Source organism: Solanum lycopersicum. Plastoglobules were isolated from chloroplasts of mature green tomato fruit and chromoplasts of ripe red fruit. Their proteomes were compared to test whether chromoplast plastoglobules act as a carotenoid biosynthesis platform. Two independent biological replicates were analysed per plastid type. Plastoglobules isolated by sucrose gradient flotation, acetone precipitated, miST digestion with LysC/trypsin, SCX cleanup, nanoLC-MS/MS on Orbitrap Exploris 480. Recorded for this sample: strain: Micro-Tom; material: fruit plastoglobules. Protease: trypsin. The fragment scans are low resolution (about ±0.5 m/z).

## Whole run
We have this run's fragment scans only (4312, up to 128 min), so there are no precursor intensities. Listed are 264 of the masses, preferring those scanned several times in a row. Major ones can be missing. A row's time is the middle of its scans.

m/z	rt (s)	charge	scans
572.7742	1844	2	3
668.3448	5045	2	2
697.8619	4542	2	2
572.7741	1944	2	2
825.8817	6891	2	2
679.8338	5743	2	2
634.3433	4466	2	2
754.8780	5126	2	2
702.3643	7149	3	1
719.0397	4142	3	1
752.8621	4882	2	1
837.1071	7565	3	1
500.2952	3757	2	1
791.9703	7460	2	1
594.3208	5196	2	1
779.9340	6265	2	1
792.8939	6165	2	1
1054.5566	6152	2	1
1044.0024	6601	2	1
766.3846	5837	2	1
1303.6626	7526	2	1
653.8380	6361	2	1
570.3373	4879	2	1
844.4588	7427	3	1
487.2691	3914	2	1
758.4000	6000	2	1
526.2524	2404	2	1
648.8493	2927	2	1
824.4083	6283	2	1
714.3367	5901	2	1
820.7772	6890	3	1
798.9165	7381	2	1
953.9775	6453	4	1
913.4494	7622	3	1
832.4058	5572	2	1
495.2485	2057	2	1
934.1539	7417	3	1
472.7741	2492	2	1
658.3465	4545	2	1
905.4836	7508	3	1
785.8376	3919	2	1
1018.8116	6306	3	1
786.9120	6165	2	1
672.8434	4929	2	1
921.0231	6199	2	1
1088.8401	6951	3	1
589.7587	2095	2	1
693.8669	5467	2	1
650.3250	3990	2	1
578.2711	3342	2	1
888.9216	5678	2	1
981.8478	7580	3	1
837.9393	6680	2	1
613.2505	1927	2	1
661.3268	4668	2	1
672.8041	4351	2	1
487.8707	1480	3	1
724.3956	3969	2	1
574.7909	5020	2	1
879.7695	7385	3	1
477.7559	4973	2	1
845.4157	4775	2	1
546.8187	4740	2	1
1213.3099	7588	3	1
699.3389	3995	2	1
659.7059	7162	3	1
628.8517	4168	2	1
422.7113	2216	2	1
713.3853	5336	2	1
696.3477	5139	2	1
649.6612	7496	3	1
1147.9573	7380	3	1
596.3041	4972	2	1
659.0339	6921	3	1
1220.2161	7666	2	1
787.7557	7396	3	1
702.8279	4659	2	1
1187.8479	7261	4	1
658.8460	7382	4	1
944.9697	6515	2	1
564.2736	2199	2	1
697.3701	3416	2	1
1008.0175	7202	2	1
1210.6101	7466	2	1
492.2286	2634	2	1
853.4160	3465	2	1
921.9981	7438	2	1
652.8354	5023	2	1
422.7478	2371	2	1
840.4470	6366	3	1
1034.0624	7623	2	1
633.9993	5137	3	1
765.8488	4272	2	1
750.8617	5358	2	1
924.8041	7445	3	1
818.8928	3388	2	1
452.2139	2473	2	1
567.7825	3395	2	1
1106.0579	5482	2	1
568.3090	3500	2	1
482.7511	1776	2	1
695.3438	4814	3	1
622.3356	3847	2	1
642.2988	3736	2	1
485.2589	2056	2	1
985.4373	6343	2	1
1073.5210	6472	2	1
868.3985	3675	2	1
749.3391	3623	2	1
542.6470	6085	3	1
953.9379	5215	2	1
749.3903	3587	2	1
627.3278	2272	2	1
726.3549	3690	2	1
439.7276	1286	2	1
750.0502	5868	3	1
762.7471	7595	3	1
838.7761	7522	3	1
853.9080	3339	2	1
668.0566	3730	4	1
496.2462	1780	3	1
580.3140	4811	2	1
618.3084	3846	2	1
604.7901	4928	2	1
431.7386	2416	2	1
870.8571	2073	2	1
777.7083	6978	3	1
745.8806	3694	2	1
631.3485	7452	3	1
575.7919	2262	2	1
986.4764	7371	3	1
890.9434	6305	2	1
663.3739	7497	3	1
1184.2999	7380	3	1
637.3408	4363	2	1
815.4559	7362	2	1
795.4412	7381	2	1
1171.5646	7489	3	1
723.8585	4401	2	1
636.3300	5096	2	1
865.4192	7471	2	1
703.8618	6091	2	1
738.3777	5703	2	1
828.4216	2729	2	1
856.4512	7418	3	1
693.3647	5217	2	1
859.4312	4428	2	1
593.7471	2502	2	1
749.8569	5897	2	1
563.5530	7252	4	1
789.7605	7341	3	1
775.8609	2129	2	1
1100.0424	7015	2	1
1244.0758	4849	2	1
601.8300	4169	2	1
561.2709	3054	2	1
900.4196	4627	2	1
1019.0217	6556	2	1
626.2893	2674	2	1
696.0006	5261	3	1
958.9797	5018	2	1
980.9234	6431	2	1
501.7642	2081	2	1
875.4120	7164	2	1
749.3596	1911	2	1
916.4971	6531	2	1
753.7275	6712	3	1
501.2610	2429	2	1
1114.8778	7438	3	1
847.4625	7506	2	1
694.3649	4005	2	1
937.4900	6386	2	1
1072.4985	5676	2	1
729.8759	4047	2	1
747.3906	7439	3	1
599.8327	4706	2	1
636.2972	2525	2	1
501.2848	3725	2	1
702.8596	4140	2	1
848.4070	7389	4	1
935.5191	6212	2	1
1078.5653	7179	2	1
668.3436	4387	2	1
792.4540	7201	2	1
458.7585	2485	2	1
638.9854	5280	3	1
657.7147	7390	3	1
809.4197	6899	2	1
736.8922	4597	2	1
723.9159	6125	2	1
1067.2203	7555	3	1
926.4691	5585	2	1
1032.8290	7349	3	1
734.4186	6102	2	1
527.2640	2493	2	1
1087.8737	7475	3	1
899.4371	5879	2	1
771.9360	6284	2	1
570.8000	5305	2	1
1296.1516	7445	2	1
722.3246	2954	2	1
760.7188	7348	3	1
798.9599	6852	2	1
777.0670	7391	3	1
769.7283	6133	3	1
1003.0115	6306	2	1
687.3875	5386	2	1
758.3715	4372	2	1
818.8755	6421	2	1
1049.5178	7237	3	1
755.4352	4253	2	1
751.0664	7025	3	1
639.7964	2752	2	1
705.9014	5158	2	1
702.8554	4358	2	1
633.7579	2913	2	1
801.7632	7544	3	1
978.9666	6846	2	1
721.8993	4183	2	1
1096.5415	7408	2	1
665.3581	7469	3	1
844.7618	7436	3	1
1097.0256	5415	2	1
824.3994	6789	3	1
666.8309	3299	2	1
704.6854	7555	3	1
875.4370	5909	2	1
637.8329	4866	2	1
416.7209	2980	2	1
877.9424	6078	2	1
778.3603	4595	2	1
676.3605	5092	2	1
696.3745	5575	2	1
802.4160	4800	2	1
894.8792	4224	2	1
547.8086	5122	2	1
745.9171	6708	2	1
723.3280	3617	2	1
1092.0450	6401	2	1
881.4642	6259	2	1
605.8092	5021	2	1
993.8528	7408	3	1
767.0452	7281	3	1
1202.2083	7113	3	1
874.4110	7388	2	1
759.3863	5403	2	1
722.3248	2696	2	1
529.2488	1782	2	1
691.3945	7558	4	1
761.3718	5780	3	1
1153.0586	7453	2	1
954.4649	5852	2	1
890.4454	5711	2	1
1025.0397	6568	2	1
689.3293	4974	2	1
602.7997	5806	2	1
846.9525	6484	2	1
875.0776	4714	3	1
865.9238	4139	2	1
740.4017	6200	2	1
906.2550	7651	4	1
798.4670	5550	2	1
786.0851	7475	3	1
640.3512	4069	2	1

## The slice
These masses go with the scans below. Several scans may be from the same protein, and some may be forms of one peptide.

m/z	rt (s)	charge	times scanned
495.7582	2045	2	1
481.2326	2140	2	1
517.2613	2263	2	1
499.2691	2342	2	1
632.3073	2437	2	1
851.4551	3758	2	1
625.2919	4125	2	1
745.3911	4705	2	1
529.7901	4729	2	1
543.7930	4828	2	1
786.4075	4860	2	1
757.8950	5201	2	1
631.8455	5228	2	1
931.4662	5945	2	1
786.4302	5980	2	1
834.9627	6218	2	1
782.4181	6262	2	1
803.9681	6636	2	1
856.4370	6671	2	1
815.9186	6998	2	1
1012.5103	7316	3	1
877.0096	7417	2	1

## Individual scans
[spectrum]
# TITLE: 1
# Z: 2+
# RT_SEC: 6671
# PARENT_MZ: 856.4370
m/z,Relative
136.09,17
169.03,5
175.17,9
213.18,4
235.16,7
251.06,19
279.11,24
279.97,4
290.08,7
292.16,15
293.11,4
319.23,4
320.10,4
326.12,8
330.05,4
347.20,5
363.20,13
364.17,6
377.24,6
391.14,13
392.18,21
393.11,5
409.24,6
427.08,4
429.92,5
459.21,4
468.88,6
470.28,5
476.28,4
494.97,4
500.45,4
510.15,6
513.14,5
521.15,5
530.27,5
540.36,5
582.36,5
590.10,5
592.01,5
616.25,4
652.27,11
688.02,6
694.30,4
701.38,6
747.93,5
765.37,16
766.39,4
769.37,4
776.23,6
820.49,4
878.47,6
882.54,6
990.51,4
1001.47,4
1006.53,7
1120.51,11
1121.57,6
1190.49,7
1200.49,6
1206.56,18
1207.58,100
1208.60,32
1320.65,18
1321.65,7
Peak labels:
y1 +R	175.17
y3 +SF	409.24
y5 +NE	652.27
y6 +I	765.37
y7 +I	878.47
y8 +Q	1006.53
y9 +N	1120.51
y10 +S	1207.58
y11 +I	1320.65
b2 +DY	279.11
b3 +L	392.18
y3-H2O	391.14
y4-NH3	521.15
y10-NH3	1190.49
a2	251.06
imm(Y)	136.09
b3 M+1	393.11
y6 M+1	766.39
y9 M+1	1121.57
y10 M+1	1208.60
y11 M+1	1321.65
Top candidate: DYLISNQIINESFR
Confidence in the match: very high, 99%
Competing matches: -

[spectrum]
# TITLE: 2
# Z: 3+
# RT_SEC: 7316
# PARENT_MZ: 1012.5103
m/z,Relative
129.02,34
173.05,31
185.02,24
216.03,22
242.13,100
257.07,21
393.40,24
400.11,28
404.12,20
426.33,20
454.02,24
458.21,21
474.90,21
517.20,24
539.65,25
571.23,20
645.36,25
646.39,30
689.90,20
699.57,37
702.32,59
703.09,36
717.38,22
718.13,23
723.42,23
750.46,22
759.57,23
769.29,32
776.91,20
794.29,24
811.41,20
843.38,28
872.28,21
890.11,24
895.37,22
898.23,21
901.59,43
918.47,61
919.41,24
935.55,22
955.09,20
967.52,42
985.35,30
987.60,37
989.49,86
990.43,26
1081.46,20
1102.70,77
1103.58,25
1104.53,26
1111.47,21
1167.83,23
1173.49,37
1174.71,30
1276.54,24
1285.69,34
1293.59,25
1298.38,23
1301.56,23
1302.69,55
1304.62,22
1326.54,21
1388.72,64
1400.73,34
Peak labels:
y3 +EQK	404.12
y4 +L	517.20
y5 +E	646.39
y6 +A	717.38
y8 +NS	918.47
y9 +A	989.49
y10 +L	1102.70
y11 +A	1173.49
y12 +Q	1301.56
y13 +S	1388.72
b2 +LQ	242.13
b18++	967.52
y1-H2O	129.02
y18-H2O++	935.55
y8 M+1	919.41
y9 M+1	990.43
y10 M+1	1103.58
Top candidate: LQLSDDKFSNADSLLSQALANSAELEQK
Confidence in the match: high, 90%
Competing matches: -

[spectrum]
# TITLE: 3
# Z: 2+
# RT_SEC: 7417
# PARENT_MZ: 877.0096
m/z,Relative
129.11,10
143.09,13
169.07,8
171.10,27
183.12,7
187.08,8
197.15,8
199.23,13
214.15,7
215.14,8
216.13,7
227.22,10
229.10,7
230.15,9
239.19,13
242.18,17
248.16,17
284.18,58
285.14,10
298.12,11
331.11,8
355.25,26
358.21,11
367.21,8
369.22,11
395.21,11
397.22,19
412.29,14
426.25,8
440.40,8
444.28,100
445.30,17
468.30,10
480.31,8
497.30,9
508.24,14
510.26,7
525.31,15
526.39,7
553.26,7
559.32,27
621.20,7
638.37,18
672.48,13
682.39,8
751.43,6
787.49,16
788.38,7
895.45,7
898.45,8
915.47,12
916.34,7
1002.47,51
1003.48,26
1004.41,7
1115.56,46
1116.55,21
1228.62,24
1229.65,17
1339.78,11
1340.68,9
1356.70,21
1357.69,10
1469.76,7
Peak labels:
y2 +TK	248.16
y4 +PV	444.28
y5 +D	559.32
y6 +I	672.48
y7 +D	787.49
y8 +Q	915.47
y9 +S	1002.47
y10 +I	1115.56
y11 +L	1228.62
y12 +Q	1356.70
y13 +I	1469.76
b2 +GI	171.10
b3 +L	284.18
b4 +I	397.22
b5 +Q	525.31
b6 +L	638.37
b7 +I	751.43
y1-H2O	129.11
y2-H2O	230.15
y4-H2O	426.25
y8-NH3	898.45
y12-NH3	1339.78
b5-NH3	508.24
a2	143.09
a4	369.22
a5	497.30
y4 M+1	445.30
y7 M+1	788.38
y8 M+1	916.34
y9 M+1	1003.48
y10 M+1	1116.55
y11 M+1	1229.65
y12-NH3 M+1	1340.68
y12 M+1	1357.69
Top candidate: GILIQLISQDIDPVTK
Confidence in the match: very high, 99%
Competing matches: -

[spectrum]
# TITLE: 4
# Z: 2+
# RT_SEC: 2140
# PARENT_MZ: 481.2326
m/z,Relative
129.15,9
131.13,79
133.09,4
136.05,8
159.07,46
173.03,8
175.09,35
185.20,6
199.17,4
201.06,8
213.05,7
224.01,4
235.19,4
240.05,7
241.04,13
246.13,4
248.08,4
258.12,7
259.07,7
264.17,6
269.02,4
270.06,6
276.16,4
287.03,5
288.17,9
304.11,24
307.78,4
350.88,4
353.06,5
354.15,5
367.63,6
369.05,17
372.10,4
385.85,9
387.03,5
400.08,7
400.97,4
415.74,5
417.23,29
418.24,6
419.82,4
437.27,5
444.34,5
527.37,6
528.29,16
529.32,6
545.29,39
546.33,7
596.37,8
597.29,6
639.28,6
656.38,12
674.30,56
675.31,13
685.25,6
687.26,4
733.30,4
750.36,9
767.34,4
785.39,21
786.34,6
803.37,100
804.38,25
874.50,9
Peak labels:
y1 +R	175.09
y2 +E	304.11
y3 +L	417.23
y4 +Q	545.29
y5 +E	674.30
y6 +E	803.37
y7 +A	874.50
b2 +SA	159.07
b3 +E	288.17
y4-NH3	528.29
y5-H2O	656.38
y6-H2O	785.39
b3-H2O	270.06
a2	131.13
y3 M+1	418.24
y4-NH3 M+1	529.32
y4 M+1	546.33
y5 M+1	675.31
y6 M+1	804.38
Top candidate: SAEEQLER
Confidence in the match: very high, 99%
Competing matches: -

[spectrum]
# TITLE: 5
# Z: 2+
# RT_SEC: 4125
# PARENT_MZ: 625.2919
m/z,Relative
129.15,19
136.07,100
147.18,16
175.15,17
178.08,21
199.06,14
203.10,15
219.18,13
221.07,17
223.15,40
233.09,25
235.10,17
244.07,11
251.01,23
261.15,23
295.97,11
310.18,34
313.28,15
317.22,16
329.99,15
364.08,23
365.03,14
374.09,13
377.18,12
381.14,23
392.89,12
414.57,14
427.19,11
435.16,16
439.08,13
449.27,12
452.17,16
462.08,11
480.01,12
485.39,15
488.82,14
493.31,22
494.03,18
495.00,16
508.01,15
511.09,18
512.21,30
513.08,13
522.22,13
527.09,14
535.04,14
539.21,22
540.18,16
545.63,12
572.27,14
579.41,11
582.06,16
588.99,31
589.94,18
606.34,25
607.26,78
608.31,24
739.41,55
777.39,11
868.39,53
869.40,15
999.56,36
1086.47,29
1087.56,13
Peak labels:
y1 +K	147.18
y2 +Y	310.18
y3 +A	381.14
y4 +A	452.17
y5 +S	539.21
y7 +IS	739.41
y8 +E	868.39
y9 +M	999.56
y10 +S	1086.47
b2 +YS	251.01
b4 +ME	511.09
y1-H2O	129.15
y5-NH3	522.22
b2-H2O	233.09
b3-H2O	364.08
a2	223.15
y4-NH3 or y8++	435.16
y10 M+1	1087.56
Top candidate: YSMEISSAAYK
Confidence in the match: very high, 99%
Competing matches: -

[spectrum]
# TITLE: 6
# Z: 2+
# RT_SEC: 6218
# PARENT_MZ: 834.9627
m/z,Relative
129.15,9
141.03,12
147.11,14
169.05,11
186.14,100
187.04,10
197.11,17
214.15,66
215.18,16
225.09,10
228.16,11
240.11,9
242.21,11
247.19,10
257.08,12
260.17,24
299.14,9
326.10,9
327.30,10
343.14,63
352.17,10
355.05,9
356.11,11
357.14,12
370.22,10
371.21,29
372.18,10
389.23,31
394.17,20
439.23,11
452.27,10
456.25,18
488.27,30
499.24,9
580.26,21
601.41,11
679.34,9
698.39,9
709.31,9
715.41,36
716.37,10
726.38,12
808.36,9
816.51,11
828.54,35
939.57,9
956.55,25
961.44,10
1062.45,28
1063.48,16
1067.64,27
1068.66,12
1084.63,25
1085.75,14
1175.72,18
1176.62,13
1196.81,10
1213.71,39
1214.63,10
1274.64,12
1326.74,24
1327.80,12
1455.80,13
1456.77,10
Peak labels:
y1 +K	147.11
y2 +L	260.17
y3 +E	389.23
y4 +V	488.27
y5 +L	601.41
y6 +N	715.41
y7 +I	828.54
y8 +Q	956.55
y9 +Q	1084.63
y10 +E	1213.71
y11 +L	1326.74
y12 +E	1455.80
b2 +NV	214.15
b3 +E	343.14
b4 +L	456.25
y1-H2O	129.15
y2-H2O	242.21
y3-H2O	371.21
y6-NH3	698.39
y8-NH3	939.57
y9-NH3	1067.64
b2-NH3	197.11
b3-NH3	326.10
b4-NH3	439.23
a2	186.14
y6 M+1	716.37
y9-NH3 M+1	1068.66
y9 M+1	1085.75
y10 M+1	1214.63
y11 M+1	1327.80
y12 M+1	1456.77
Top candidate: NVELEQQINLVELK
Confidence in the match: very high, 99%
Competing matches: -

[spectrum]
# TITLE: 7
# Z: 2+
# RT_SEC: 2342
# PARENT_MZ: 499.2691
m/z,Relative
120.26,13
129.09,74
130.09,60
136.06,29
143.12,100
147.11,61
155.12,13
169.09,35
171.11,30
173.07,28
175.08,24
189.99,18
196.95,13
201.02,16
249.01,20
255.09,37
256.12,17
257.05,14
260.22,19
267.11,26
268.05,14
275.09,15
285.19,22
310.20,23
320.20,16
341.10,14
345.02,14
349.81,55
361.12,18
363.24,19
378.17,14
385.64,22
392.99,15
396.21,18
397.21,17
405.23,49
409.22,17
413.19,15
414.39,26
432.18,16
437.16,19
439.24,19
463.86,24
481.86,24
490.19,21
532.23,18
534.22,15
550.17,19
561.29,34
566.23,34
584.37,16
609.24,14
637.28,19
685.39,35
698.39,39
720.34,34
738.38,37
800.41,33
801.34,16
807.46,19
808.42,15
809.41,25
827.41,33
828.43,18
Peak labels:
y1 +K	147.11
y2 +L	260.22
y4 +AT	432.18
y5 +E	561.29
y6 +H	698.39
y6++	349.81
y7 +E	827.41
b2 +GL	171.11
b4 +EH	437.16
b5 +E	566.23
b6 +A	637.28
b7 +T	738.38
y1-H2O	129.09
y7-H2O	809.41
b7-H2O	720.34
a2	143.12
precursor-H2O++	490.19
y7 M+1	828.43
Top candidate: GLEHEATLK
Confidence in the match: very high, 99%
Competing matches: -

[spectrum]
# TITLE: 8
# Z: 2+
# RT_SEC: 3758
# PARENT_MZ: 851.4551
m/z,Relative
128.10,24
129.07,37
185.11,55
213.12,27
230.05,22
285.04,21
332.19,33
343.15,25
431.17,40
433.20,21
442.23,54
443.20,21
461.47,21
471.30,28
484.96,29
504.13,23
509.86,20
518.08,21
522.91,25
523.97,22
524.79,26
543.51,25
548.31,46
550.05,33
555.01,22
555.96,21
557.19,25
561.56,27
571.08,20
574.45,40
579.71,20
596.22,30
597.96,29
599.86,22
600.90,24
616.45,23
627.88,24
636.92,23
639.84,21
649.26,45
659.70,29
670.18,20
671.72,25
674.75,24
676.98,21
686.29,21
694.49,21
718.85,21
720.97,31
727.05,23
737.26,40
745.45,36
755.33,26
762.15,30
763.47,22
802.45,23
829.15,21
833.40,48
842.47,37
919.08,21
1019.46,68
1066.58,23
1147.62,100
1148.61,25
Peak labels:
y3 +GQK	332.19
y5 +SE	548.31
y6 +T	649.26
y9 +EQL	1019.46
y10 +K	1147.62
y10++	574.45
y13++ +DNL	745.45
b2 +VI	213.12
b4 +DN	442.23
y1-H2O	129.07
a2	185.11
precursor-H2O++	842.47
y10 M+1	1148.61
Top candidate: VIDNLKEQLTSEGQK
Confidence in the match: very high, 99%
Competing matches: -

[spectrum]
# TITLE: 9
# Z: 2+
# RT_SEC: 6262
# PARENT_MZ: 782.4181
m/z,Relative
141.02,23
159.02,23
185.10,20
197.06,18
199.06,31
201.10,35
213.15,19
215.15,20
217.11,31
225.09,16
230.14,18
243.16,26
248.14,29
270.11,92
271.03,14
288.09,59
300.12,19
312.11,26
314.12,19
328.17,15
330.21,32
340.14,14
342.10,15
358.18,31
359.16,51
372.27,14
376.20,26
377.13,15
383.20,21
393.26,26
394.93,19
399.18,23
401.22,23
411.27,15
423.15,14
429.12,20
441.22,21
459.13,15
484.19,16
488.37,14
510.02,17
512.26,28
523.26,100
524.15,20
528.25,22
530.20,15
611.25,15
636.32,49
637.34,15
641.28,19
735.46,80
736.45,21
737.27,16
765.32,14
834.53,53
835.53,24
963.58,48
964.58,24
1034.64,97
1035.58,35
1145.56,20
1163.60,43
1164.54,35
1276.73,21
Peak labels:
y2 +TK	248.14
y3 +Q	376.20
y4 +F	523.26
y5 +I	636.32
y6 +V	735.46
y7 +V	834.53
y8 +E	963.58
y9 +A	1034.64
y10 +E	1163.60
y11 +L	1276.73
b2 +AS	159.02
b3 +E	288.09
b4 +L	401.22
b5 +E	530.20
y2-H2O	230.14
y3-H2O	358.18
y3-NH3	359.16
y10-H2O	1145.56
b2-H2O	141.02
b3-H2O	270.11
b4-H2O	383.20
b5-H2O	512.26
y4 M+1	524.15
y5 M+1	637.34
y6 M+1	736.45
y7 M+1	835.53
y8 M+1	964.58
y9 M+1	1035.58
y10 M+1	1164.54
Top candidate: ASELEAEVVIFQTK
Confidence in the match: very high, 99%
Competing matches: -

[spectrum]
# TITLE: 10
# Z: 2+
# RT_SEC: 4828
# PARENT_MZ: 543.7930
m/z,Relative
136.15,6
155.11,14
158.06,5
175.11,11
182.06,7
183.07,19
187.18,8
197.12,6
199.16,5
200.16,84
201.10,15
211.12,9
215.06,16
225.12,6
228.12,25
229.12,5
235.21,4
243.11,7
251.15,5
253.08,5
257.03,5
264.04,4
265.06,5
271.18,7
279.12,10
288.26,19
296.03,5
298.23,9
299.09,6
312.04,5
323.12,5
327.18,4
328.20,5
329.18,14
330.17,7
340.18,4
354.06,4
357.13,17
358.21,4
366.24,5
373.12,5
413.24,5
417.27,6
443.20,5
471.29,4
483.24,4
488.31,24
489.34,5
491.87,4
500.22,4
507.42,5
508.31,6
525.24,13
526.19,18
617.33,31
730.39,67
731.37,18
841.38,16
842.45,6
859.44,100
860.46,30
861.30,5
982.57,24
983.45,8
Peak labels:
y1 +R	175.11
y2 +L	288.26
y3 +E	417.27
y4 +A	488.31
y5 +E	617.33
y6 +L	730.39
y7 +E	859.44
b2 +NL	228.12
b3 +E	357.13
y1-NH3	158.06
y2-NH3	271.18
y4-NH3	471.29
y7-H2O	841.38
b2-NH3	211.12
b3-NH3	340.18
a2	200.16
a3	329.18
b3 M+1	358.21
y4 M+1	489.34
y6 M+1	731.37
y7 M+1	860.46
Top candidate: NLELEAELR
Confidence in the match: very high, 99%
Competing matches: -

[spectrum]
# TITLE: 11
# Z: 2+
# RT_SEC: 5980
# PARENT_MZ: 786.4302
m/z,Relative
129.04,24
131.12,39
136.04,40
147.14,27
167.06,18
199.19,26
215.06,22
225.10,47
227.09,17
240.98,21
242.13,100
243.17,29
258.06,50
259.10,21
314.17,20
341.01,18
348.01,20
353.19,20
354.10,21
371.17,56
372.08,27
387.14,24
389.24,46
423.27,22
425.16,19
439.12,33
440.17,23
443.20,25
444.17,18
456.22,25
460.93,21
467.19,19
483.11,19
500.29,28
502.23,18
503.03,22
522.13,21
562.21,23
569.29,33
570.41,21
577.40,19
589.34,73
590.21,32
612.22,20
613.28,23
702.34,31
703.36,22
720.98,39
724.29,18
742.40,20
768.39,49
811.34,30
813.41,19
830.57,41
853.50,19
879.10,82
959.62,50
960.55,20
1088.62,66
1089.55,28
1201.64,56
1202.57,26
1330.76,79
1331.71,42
Peak labels:
y1 +K	147.14
y3 +LE	389.24
y4 +I	502.23
y5 +S	589.34
y6 +I	702.34
y7 +Q	830.57
y8 +E	959.62
y9 +E	1088.62
y10 +L	1201.64
y11 +E	1330.76
b2 +IQ	242.13
b3 +E	371.17
b5 +LE	613.28
b6 +E	742.40
y1-H2O	129.04
b2-NH3	225.10
b3-H2O	353.19
b3-NH3	354.10
b4-NH3	467.19
b6-H2O	724.29
a4	456.22
y5 M+1	590.21
y8 M+1	960.55
y9 M+1	1089.55
y10 M+1	1202.57
y11 M+1	1331.71
Top candidate: IQELEEQISILEK
Confidence in the match: very high, 99%
Competing matches: -

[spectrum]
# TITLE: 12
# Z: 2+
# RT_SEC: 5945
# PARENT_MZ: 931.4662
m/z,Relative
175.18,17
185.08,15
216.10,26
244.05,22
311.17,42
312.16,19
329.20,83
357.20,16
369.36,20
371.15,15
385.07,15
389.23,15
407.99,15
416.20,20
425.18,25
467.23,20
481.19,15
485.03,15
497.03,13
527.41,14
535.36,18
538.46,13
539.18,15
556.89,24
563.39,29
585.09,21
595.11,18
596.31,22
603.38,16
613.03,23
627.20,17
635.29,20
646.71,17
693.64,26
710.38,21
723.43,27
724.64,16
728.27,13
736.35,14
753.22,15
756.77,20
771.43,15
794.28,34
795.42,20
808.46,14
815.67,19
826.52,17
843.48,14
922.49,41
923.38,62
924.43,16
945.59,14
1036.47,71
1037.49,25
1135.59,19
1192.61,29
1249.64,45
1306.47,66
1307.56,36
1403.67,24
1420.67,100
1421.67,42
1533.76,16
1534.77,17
Peak labels:
y1 +R	175.18
y4 +SPG	416.20
y5 +F	563.39
y6 +C(+57.02)	723.43
y7 +A	794.28
y8 +E	923.38
y9 +I	1036.47
y10 +V	1135.59
y11 +G	1192.61
y12 +G	1249.64
y13 +G	1306.47
y14 +N	1420.67
b2 +QS	216.10
b9	826.52
y14-NH3	1403.67
b4-NH3	425.18
b6-NH3	596.31
b8-NH3	710.38
b9-H2O	808.46
b3-H2O or y3-H2O	311.17
y3 or b3	329.20
y15 or b15	1533.76
precursor-H2O++	922.49
y7 M+1	795.42
y8 M+1	924.43
y9 M+1	1037.49
y13 M+1	1307.56
y14 M+1	1421.67
Top candidate: QSLINGGGVIEAC(+57.02)FSPGR
Confidence in the match: very high, 99%
Competing matches: -

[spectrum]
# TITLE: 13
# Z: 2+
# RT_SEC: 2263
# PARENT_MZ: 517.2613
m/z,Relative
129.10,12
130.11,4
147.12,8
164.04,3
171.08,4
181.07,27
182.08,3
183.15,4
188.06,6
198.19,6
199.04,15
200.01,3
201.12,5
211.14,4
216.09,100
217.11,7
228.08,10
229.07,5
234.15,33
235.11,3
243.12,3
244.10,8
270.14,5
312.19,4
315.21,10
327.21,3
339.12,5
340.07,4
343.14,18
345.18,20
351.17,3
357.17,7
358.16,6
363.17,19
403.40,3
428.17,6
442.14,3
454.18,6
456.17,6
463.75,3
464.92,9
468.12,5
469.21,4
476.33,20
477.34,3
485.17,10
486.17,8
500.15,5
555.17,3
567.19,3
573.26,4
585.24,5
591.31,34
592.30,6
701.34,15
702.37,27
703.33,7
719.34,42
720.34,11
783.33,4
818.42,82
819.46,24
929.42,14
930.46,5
Peak labels:
y1 +K	147.12
y2 +S	234.15
y3 +E	363.17
y4 +I	476.33
y5 +D	591.31
y6 +Q	719.34
y7 +V	818.42
b2 +SQ	216.09
b3 +V	315.21
y1-H2O	129.10
y3-H2O	345.18
y5-H2O	573.26
y6-H2O	701.34
y6-NH3	702.37
y8-NH3	929.42
y8-H2O++	464.92
b2-H2O	198.19
b2-NH3	199.04
b7-NH3	783.33
a2	188.06
y4 M+1	477.34
y5 M+1	592.30
y6-NH3 M+1	703.33
y6 M+1	720.34
y7 M+1	819.46
y8-NH3 M+1	930.46
Top candidate: SQVQDIESK
Confidence in the match: very high, 99%
Competing matches: -

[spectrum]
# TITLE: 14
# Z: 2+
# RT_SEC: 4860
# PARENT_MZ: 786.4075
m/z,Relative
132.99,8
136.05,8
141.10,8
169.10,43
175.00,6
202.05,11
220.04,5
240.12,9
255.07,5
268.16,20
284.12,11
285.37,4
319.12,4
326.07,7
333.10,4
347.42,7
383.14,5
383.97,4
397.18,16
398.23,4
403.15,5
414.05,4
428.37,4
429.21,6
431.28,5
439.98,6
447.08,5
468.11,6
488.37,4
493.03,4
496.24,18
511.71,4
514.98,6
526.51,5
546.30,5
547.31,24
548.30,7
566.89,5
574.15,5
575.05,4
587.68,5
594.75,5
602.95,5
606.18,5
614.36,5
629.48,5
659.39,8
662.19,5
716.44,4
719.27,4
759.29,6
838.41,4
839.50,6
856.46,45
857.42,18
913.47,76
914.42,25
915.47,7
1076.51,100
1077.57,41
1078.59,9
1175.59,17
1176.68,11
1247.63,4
Peak labels:
y1 +R	175.00
y5	547.31
y6 +D	662.19
y7 +P	759.29
y8 +P	856.46
y9 +G	913.47
y10 +Y	1076.51
y11 +V	1175.59
b3 +LDP	326.07
b4 +A	397.18
b5 +V	496.24
b6 +Y	659.39
b7 +G	716.44
y8-H2O	838.41
y8-NH3	839.50
imm(Y)	136.05
b4 M+1	398.23
y5 M+1	548.30
y8 M+1	857.42
y9 M+1	914.42
y10 M+1	1077.57
y11 M+1	1176.68
Top candidate: LDPAVYGPPDSAITR
Confidence in the match: very high, 99%
Competing matches: -

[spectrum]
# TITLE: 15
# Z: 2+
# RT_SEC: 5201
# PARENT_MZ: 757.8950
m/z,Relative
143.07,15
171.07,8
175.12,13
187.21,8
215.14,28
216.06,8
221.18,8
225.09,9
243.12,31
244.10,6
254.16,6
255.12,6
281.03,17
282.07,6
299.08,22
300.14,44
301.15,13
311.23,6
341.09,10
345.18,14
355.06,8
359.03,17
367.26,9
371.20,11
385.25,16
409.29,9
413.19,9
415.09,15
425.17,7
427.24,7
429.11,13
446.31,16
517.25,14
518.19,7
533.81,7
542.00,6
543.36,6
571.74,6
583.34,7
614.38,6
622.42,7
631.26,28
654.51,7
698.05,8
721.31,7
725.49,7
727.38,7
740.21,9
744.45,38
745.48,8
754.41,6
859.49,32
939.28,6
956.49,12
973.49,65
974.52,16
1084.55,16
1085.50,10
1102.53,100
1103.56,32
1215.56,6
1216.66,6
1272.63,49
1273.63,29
Peak labels:
y1 +R	175.12
y3 +GL	345.18
y4 +T	446.31
y5 +A	517.25
y6 +N	631.26
y7 +L	744.45
y8 +D	859.49
y9 +N	973.49
y10 +E	1102.53
y11 +I	1215.56
y12 +G	1272.63
b2 +LE	243.12
b3 +G	300.14
b4 +I	413.19
y6-NH3	614.38
y7-NH3	727.38
y9-NH3	956.49
y10-H2O	1084.55
b2-H2O	225.09
b7-NH3	754.41
a2	215.14
a4	385.25
y7 M+1	745.48
y9 M+1	974.52
y10 M+1	1103.56
y12 M+1	1273.63
Top candidate: LEGIENDLNATGLR
Confidence in the match: very high, 99%
Competing matches: -

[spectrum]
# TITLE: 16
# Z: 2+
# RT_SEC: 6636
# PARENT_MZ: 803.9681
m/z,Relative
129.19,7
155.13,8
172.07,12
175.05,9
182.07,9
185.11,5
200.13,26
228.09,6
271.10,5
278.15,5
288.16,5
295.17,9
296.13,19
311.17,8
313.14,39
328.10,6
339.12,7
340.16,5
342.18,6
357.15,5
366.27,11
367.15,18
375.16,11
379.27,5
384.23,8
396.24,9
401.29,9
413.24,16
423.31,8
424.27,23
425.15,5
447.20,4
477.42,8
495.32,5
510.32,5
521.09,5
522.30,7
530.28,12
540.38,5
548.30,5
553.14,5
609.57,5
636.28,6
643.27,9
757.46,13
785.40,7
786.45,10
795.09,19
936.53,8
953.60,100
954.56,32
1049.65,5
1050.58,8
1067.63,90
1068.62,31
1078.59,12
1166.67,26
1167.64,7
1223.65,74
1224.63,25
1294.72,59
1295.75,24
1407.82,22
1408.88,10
Peak labels:
y1 +R	175.05
y2 +L	288.16
y3 +L	401.29
y4 +E	530.28
y5 +I	643.27
y6 +N	757.46
y8 +PV	953.60
y8++	477.42
y9 +N	1067.63
y10 +V	1166.67
y11 +G	1223.65
y12 +A	1294.72
y13 +L	1407.82
b2 +QA	200.13
b3 +L	313.14
b6 +AGV	540.38
y2-NH3	271.10
y9-NH3	1050.58
b2-H2O	182.07
b3-H2O	295.17
b3-NH3	296.13
b4-H2O	366.27
b4-NH3	367.15
b5-H2O	423.31
b5-NH3	424.27
b6-H2O	522.30
b7-H2O	636.28
a2	172.07
a5	413.24
y8-NH3 or a10	936.53
precursor-H2O++	795.09
b5-NH3 M+1	425.15
y8 M+1	954.56
y9 M+1	1068.62
y10 M+1	1167.64
y11 M+1	1224.63
y12 M+1	1295.75
y13 M+1	1408.88
Top candidate: QALAGVNPVNIELLR
Confidence in the match: very high, 99%
Competing matches: -

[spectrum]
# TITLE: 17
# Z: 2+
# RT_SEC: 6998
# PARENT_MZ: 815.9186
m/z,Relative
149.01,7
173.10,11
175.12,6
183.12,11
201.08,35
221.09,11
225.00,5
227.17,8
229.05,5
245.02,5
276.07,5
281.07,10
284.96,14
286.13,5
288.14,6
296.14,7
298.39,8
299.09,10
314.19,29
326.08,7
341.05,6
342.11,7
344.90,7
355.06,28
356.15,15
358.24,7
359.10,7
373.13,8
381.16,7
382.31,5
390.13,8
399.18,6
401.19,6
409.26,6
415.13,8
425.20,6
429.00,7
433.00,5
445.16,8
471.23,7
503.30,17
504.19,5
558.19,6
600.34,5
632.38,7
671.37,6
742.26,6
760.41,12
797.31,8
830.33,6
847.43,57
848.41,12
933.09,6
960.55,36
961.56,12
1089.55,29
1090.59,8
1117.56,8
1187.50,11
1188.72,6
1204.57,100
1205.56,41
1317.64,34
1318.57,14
Peak labels:
y1 +R	175.12
y2 +T	276.07
y3 +N	390.13
y4 +L	503.30
y5 +E	632.38
y6 +Q	760.41
y7 +S	847.43
y8 +L	960.55
y9 +E	1089.55
y10 +D	1204.57
y11 +I	1317.64
b2 +EA	201.08
b3 +L	314.19
b6 +IDE	671.37
y3-NH3	373.13
y7-NH3	830.33
y10-NH3	1187.50
b2-H2O	183.12
b3-H2O	296.14
b4-H2O	409.26
a2	173.10
a4	399.18
y4 M+1	504.19
y7 M+1	848.41
y8 M+1	961.56
y9 M+1	1090.59
y10 M+1	1205.56
y11 M+1	1318.57
Top candidate: EALIDELSQELNTR
Confidence in the match: very high, 99%
Competing matches: -

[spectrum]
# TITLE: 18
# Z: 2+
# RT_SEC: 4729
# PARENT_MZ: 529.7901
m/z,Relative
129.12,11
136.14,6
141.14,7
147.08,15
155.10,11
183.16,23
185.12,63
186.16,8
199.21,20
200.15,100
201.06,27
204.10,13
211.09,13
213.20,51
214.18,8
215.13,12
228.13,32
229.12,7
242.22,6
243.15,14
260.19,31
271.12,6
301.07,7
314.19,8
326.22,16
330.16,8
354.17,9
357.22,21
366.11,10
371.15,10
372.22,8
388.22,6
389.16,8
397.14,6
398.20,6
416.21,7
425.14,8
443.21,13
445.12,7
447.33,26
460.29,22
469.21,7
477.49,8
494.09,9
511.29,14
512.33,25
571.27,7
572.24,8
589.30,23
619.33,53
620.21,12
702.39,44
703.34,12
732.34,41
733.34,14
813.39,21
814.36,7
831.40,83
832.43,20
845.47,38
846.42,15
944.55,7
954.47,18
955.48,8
Peak labels:
y1 +K	147.08
y2 +L	260.19
y3 +E	389.16
y4 +A	460.29
y5 +E	589.30
y6 +L	702.39
y7 +E	831.40
y7++	416.21
y8 +L	944.55
b2 +NL	228.13
b3 +E	357.22
y1-H2O	129.12
y2-H2O	242.22
y2-NH3	243.15
y4-NH3	443.21
y5-NH3	572.24
y7-H2O	813.39
b2-NH3	211.09
a2	200.15
y6 M+1	703.34
y7 M+1	832.43
Top candidate: NLELEAELK
Confidence in the match: very high, 99%
Competing matches: -

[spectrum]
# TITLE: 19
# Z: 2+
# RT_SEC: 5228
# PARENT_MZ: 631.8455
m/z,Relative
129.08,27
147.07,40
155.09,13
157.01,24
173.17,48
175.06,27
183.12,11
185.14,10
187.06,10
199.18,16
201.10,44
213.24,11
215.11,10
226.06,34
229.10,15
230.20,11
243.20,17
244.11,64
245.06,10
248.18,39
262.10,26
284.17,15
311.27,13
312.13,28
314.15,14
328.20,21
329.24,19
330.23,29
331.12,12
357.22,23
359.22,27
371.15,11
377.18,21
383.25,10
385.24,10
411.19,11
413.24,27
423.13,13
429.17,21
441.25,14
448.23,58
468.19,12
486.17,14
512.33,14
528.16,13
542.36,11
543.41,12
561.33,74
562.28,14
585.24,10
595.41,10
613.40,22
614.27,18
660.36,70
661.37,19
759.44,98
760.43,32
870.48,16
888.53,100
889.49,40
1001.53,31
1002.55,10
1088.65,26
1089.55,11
Peak labels:
y2 +TK	248.18
y3 +E	377.18
y4 +A	448.23
y5 +L	561.33
y6 +V	660.36
y7 +V	759.44
y8 +E	888.53
y9 +L	1001.53
y10 +S	1088.65
b2 +SS	175.06
b3 +S	262.10
y1-H2O	129.08
y3-H2O	359.22
y8-H2O	870.48
b2-H2O	157.01
b3-H2O	244.11
b4-H2O	357.22
b5-H2O	486.17
b6-H2O	585.24
y1 or a2	147.07
y5 M+1	562.28
y6 M+1	661.37
y7 M+1	760.43
y8 M+1	889.49
y9 M+1	1002.55
y10 M+1	1089.55
Top candidate: SSSLEVVLAETK
Confidence in the match: very high, 99%
Competing matches: -

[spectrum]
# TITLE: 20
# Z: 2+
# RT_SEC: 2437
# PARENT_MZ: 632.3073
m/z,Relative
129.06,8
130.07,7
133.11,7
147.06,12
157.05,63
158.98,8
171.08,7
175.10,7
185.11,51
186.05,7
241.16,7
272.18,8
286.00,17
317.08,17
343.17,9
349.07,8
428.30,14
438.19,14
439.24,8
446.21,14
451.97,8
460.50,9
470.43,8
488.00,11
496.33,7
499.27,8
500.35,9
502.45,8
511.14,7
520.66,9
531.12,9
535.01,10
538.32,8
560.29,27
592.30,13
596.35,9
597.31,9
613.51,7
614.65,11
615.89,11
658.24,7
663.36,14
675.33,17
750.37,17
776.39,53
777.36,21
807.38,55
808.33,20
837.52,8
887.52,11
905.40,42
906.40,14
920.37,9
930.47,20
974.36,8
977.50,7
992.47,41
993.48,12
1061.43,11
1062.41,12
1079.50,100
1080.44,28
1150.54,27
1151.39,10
Peak labels:
y1 +K	147.06
y3 +GL	317.08
y4 +E	446.21
y5 +N	560.29
y6 +D	675.33
y7 +T	776.39
y8 +E	905.40
y9 +S	992.47
y10 +S	1079.50
y11 +A	1150.54
b2 +LA	185.11
b3 +S	272.18
y1-H2O	129.06
y4-H2O	428.30
y6-NH3	658.24
y9-H2O	974.36
y10-H2O	1061.43
y10-NH3	1062.41
a2	157.05
y7 M+1	777.36
y8 M+1	906.40
y9 M+1	993.48
y10 M+1	1080.44
y11 M+1	1151.39
Top candidate: LASSETDNEGLK
Confidence in the match: very high, 99%
Competing matches: -

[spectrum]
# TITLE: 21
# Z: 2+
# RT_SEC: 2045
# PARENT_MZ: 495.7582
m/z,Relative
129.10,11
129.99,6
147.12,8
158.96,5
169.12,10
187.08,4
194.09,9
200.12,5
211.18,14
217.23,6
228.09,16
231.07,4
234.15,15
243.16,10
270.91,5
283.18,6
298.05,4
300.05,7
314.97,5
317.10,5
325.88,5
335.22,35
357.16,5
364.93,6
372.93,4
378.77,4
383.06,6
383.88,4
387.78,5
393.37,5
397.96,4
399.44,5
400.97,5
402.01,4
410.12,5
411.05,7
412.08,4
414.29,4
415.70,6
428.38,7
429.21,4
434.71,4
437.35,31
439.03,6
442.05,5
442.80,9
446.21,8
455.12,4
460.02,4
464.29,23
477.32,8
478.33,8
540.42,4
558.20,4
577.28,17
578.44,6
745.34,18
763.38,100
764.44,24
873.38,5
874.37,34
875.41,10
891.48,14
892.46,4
Peak labels:
y1 +K	147.12
y2 +S	234.15
y3 +T	335.22
y4 +E	464.29
y5 +L	577.28
y7 +GE	763.38
y8 +Q	891.48
b2 +VQ	228.09
b4 +GE	414.29
y1-H2O	129.10
y7-H2O	745.34
y8-H2O	873.38
y8-H2O++	437.35
b2-NH3	211.18
a2	200.12
y5 M+1	578.44
y7 M+1	764.44
y8 M+1	892.46
Top candidate: VQGELETSK
Confidence in the match: very high, 99%
Competing matches: -

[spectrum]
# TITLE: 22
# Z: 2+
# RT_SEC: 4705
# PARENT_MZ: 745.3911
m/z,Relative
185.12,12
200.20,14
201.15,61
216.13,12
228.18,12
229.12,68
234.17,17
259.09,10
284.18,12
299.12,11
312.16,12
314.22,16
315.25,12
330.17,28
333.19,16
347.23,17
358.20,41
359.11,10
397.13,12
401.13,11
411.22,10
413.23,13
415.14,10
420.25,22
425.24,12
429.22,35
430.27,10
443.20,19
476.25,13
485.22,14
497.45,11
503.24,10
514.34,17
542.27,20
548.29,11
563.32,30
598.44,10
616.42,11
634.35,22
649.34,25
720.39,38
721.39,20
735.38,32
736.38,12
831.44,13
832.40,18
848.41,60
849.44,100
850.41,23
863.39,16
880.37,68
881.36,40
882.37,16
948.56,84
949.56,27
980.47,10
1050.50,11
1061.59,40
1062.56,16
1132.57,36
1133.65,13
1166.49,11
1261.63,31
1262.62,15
Peak labels:
y2 +SK	234.17
y3 +L	347.23
y4 +E	476.25
y5 +S	563.32
y6 +A	634.35
y7 +T	735.38
y8 +N	849.44
y8++	425.24
y9 +V	948.56
y10 +L	1061.59
y11 +A	1132.57
y12 +E	1261.63
b2 +VE	229.12
b3 +E	358.20
b4 +A	429.22
b5 +L	542.27
y2-H2O	216.13
y8-H2O	831.44
y8-NH3	832.40
b4-H2O	411.22
a2	201.15
a4	401.13
a5	514.34
a3 or y3-NH3	330.17
b3 M+1	359.11
b4 M+1	430.27
y8 M+1	850.41
y9 M+1	949.56
y10 M+1	1062.56
y11 M+1	1133.65
y12 M+1	1262.62
Top candidate: VEEALVNTASELSK
Confidence in the match: very high, 99%
Competing matches: -

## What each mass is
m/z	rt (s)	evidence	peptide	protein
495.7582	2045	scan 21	VQGELETSK	WIT1/2 N-terminal helical bundle domain-containing protein (A0A3Q7I6K7)
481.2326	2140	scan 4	SAEEQLER	WIT1/2 N-terminal helical bundle domain-containing protein (A0A3Q7I6K7)
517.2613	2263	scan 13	SQVQDIESK	WIT1/2 N-terminal helical bundle domain-containing protein (A0A3Q7I6K7)
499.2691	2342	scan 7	GLEHEATLK	WIT1/2 N-terminal helical bundle domain-containing protein (A0A3Q7I6K7)
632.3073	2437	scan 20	LASSETDNEGLK	WIT1/2 N-terminal helical bundle domain-containing protein (A0A3Q7I6K7)
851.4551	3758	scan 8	VIDNLKEQLTSEGQK	WIT1/2 N-terminal helical bundle domain-containing protein (A0A3Q7I6K7)
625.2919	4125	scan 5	YSMEISSAAYK	Lipoxygenase (A0A3Q7GDK8)
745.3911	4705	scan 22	VEEALVNTASELSK	WIT1/2 N-terminal helical bundle domain-containing protein (A0A3Q7I6K7)
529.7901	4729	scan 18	NLELEAELK	WIT1/2 N-terminal helical bundle domain-containing protein (A0A3Q7I6K7)
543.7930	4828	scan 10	NLELEAELR	WIT1/2 N-terminal helical bundle domain-containing protein (A0A3Q7I6K7)
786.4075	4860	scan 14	LDPAVYGPPDSAITR	Lipoxygenase (A0A3Q7GDK8)
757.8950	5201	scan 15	LEGIENDLNATGLR	WIT1/2 N-terminal helical bundle domain-containing protein (A0A3Q7I6K7)
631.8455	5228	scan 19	SSSLEVVLAETK	WIT1/2 N-terminal helical bundle domain-containing protein (A0A3Q7I6K7)
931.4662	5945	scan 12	QSLINGGGVIEAC(+57.02)FSPGR	Lipoxygenase (A0A3Q7GDK8)
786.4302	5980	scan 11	IQELEEQISILEK	WIT1/2 N-terminal helical bundle domain-containing protein (A0A3Q7I6K7)
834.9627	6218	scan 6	NVELEQQINLVELK	WIT1/2 N-terminal helical bundle domain-containing protein (A0A3Q7I6K7)
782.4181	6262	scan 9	ASELEAEVVIFQTK	WIT1/2 N-terminal helical bundle domain-containing protein (A0A3Q7I6K7)
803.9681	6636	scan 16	QALAGVNPVNIELLR	Lipoxygenase (A0A3Q7GDK8)
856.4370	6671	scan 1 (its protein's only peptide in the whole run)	DYLISNQIINESFR	TIC214 (rests on one peptide)
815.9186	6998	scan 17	EALIDELSQELNTR	WIT1/2 N-terminal helical bundle domain-containing protein (A0A3Q7I6K7)
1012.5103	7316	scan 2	LQLSDDKFSNADSLLSQALANSAELEQK	WIT1/2 N-terminal helical bundle domain-containing protein (A0A3Q7I6K7)
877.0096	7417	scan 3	GILIQLISQDIDPVTK	Lipoxygenase (A0A3Q7GDK8)

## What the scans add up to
- Scans 2, 4, 6, 7, 8, 9, 10, 11, 13, 15, 17, 18, 19, 20, 21 and 22: 16 peptides of WIT1/2 N-terminal helical bundle domain-containing protein (LOC101256605, A0A3Q7I6K7). These scans cover residues 279-310, 315-328, 430-457, 514-527, 584-592, 777-785, 840-852, 868-893, 945-958, 968-975, 1061-1072, 1284-1298 and 1391-1399 of its 1511 residues.
- Scans 3, 5, 12, 14 and 16: 5 peptides of Lipoxygenase (LOC101263024, A0A3Q7GDK8). These scans cover residues 111-126, 419-433, 441-455 and 614-642 of its 911 residues.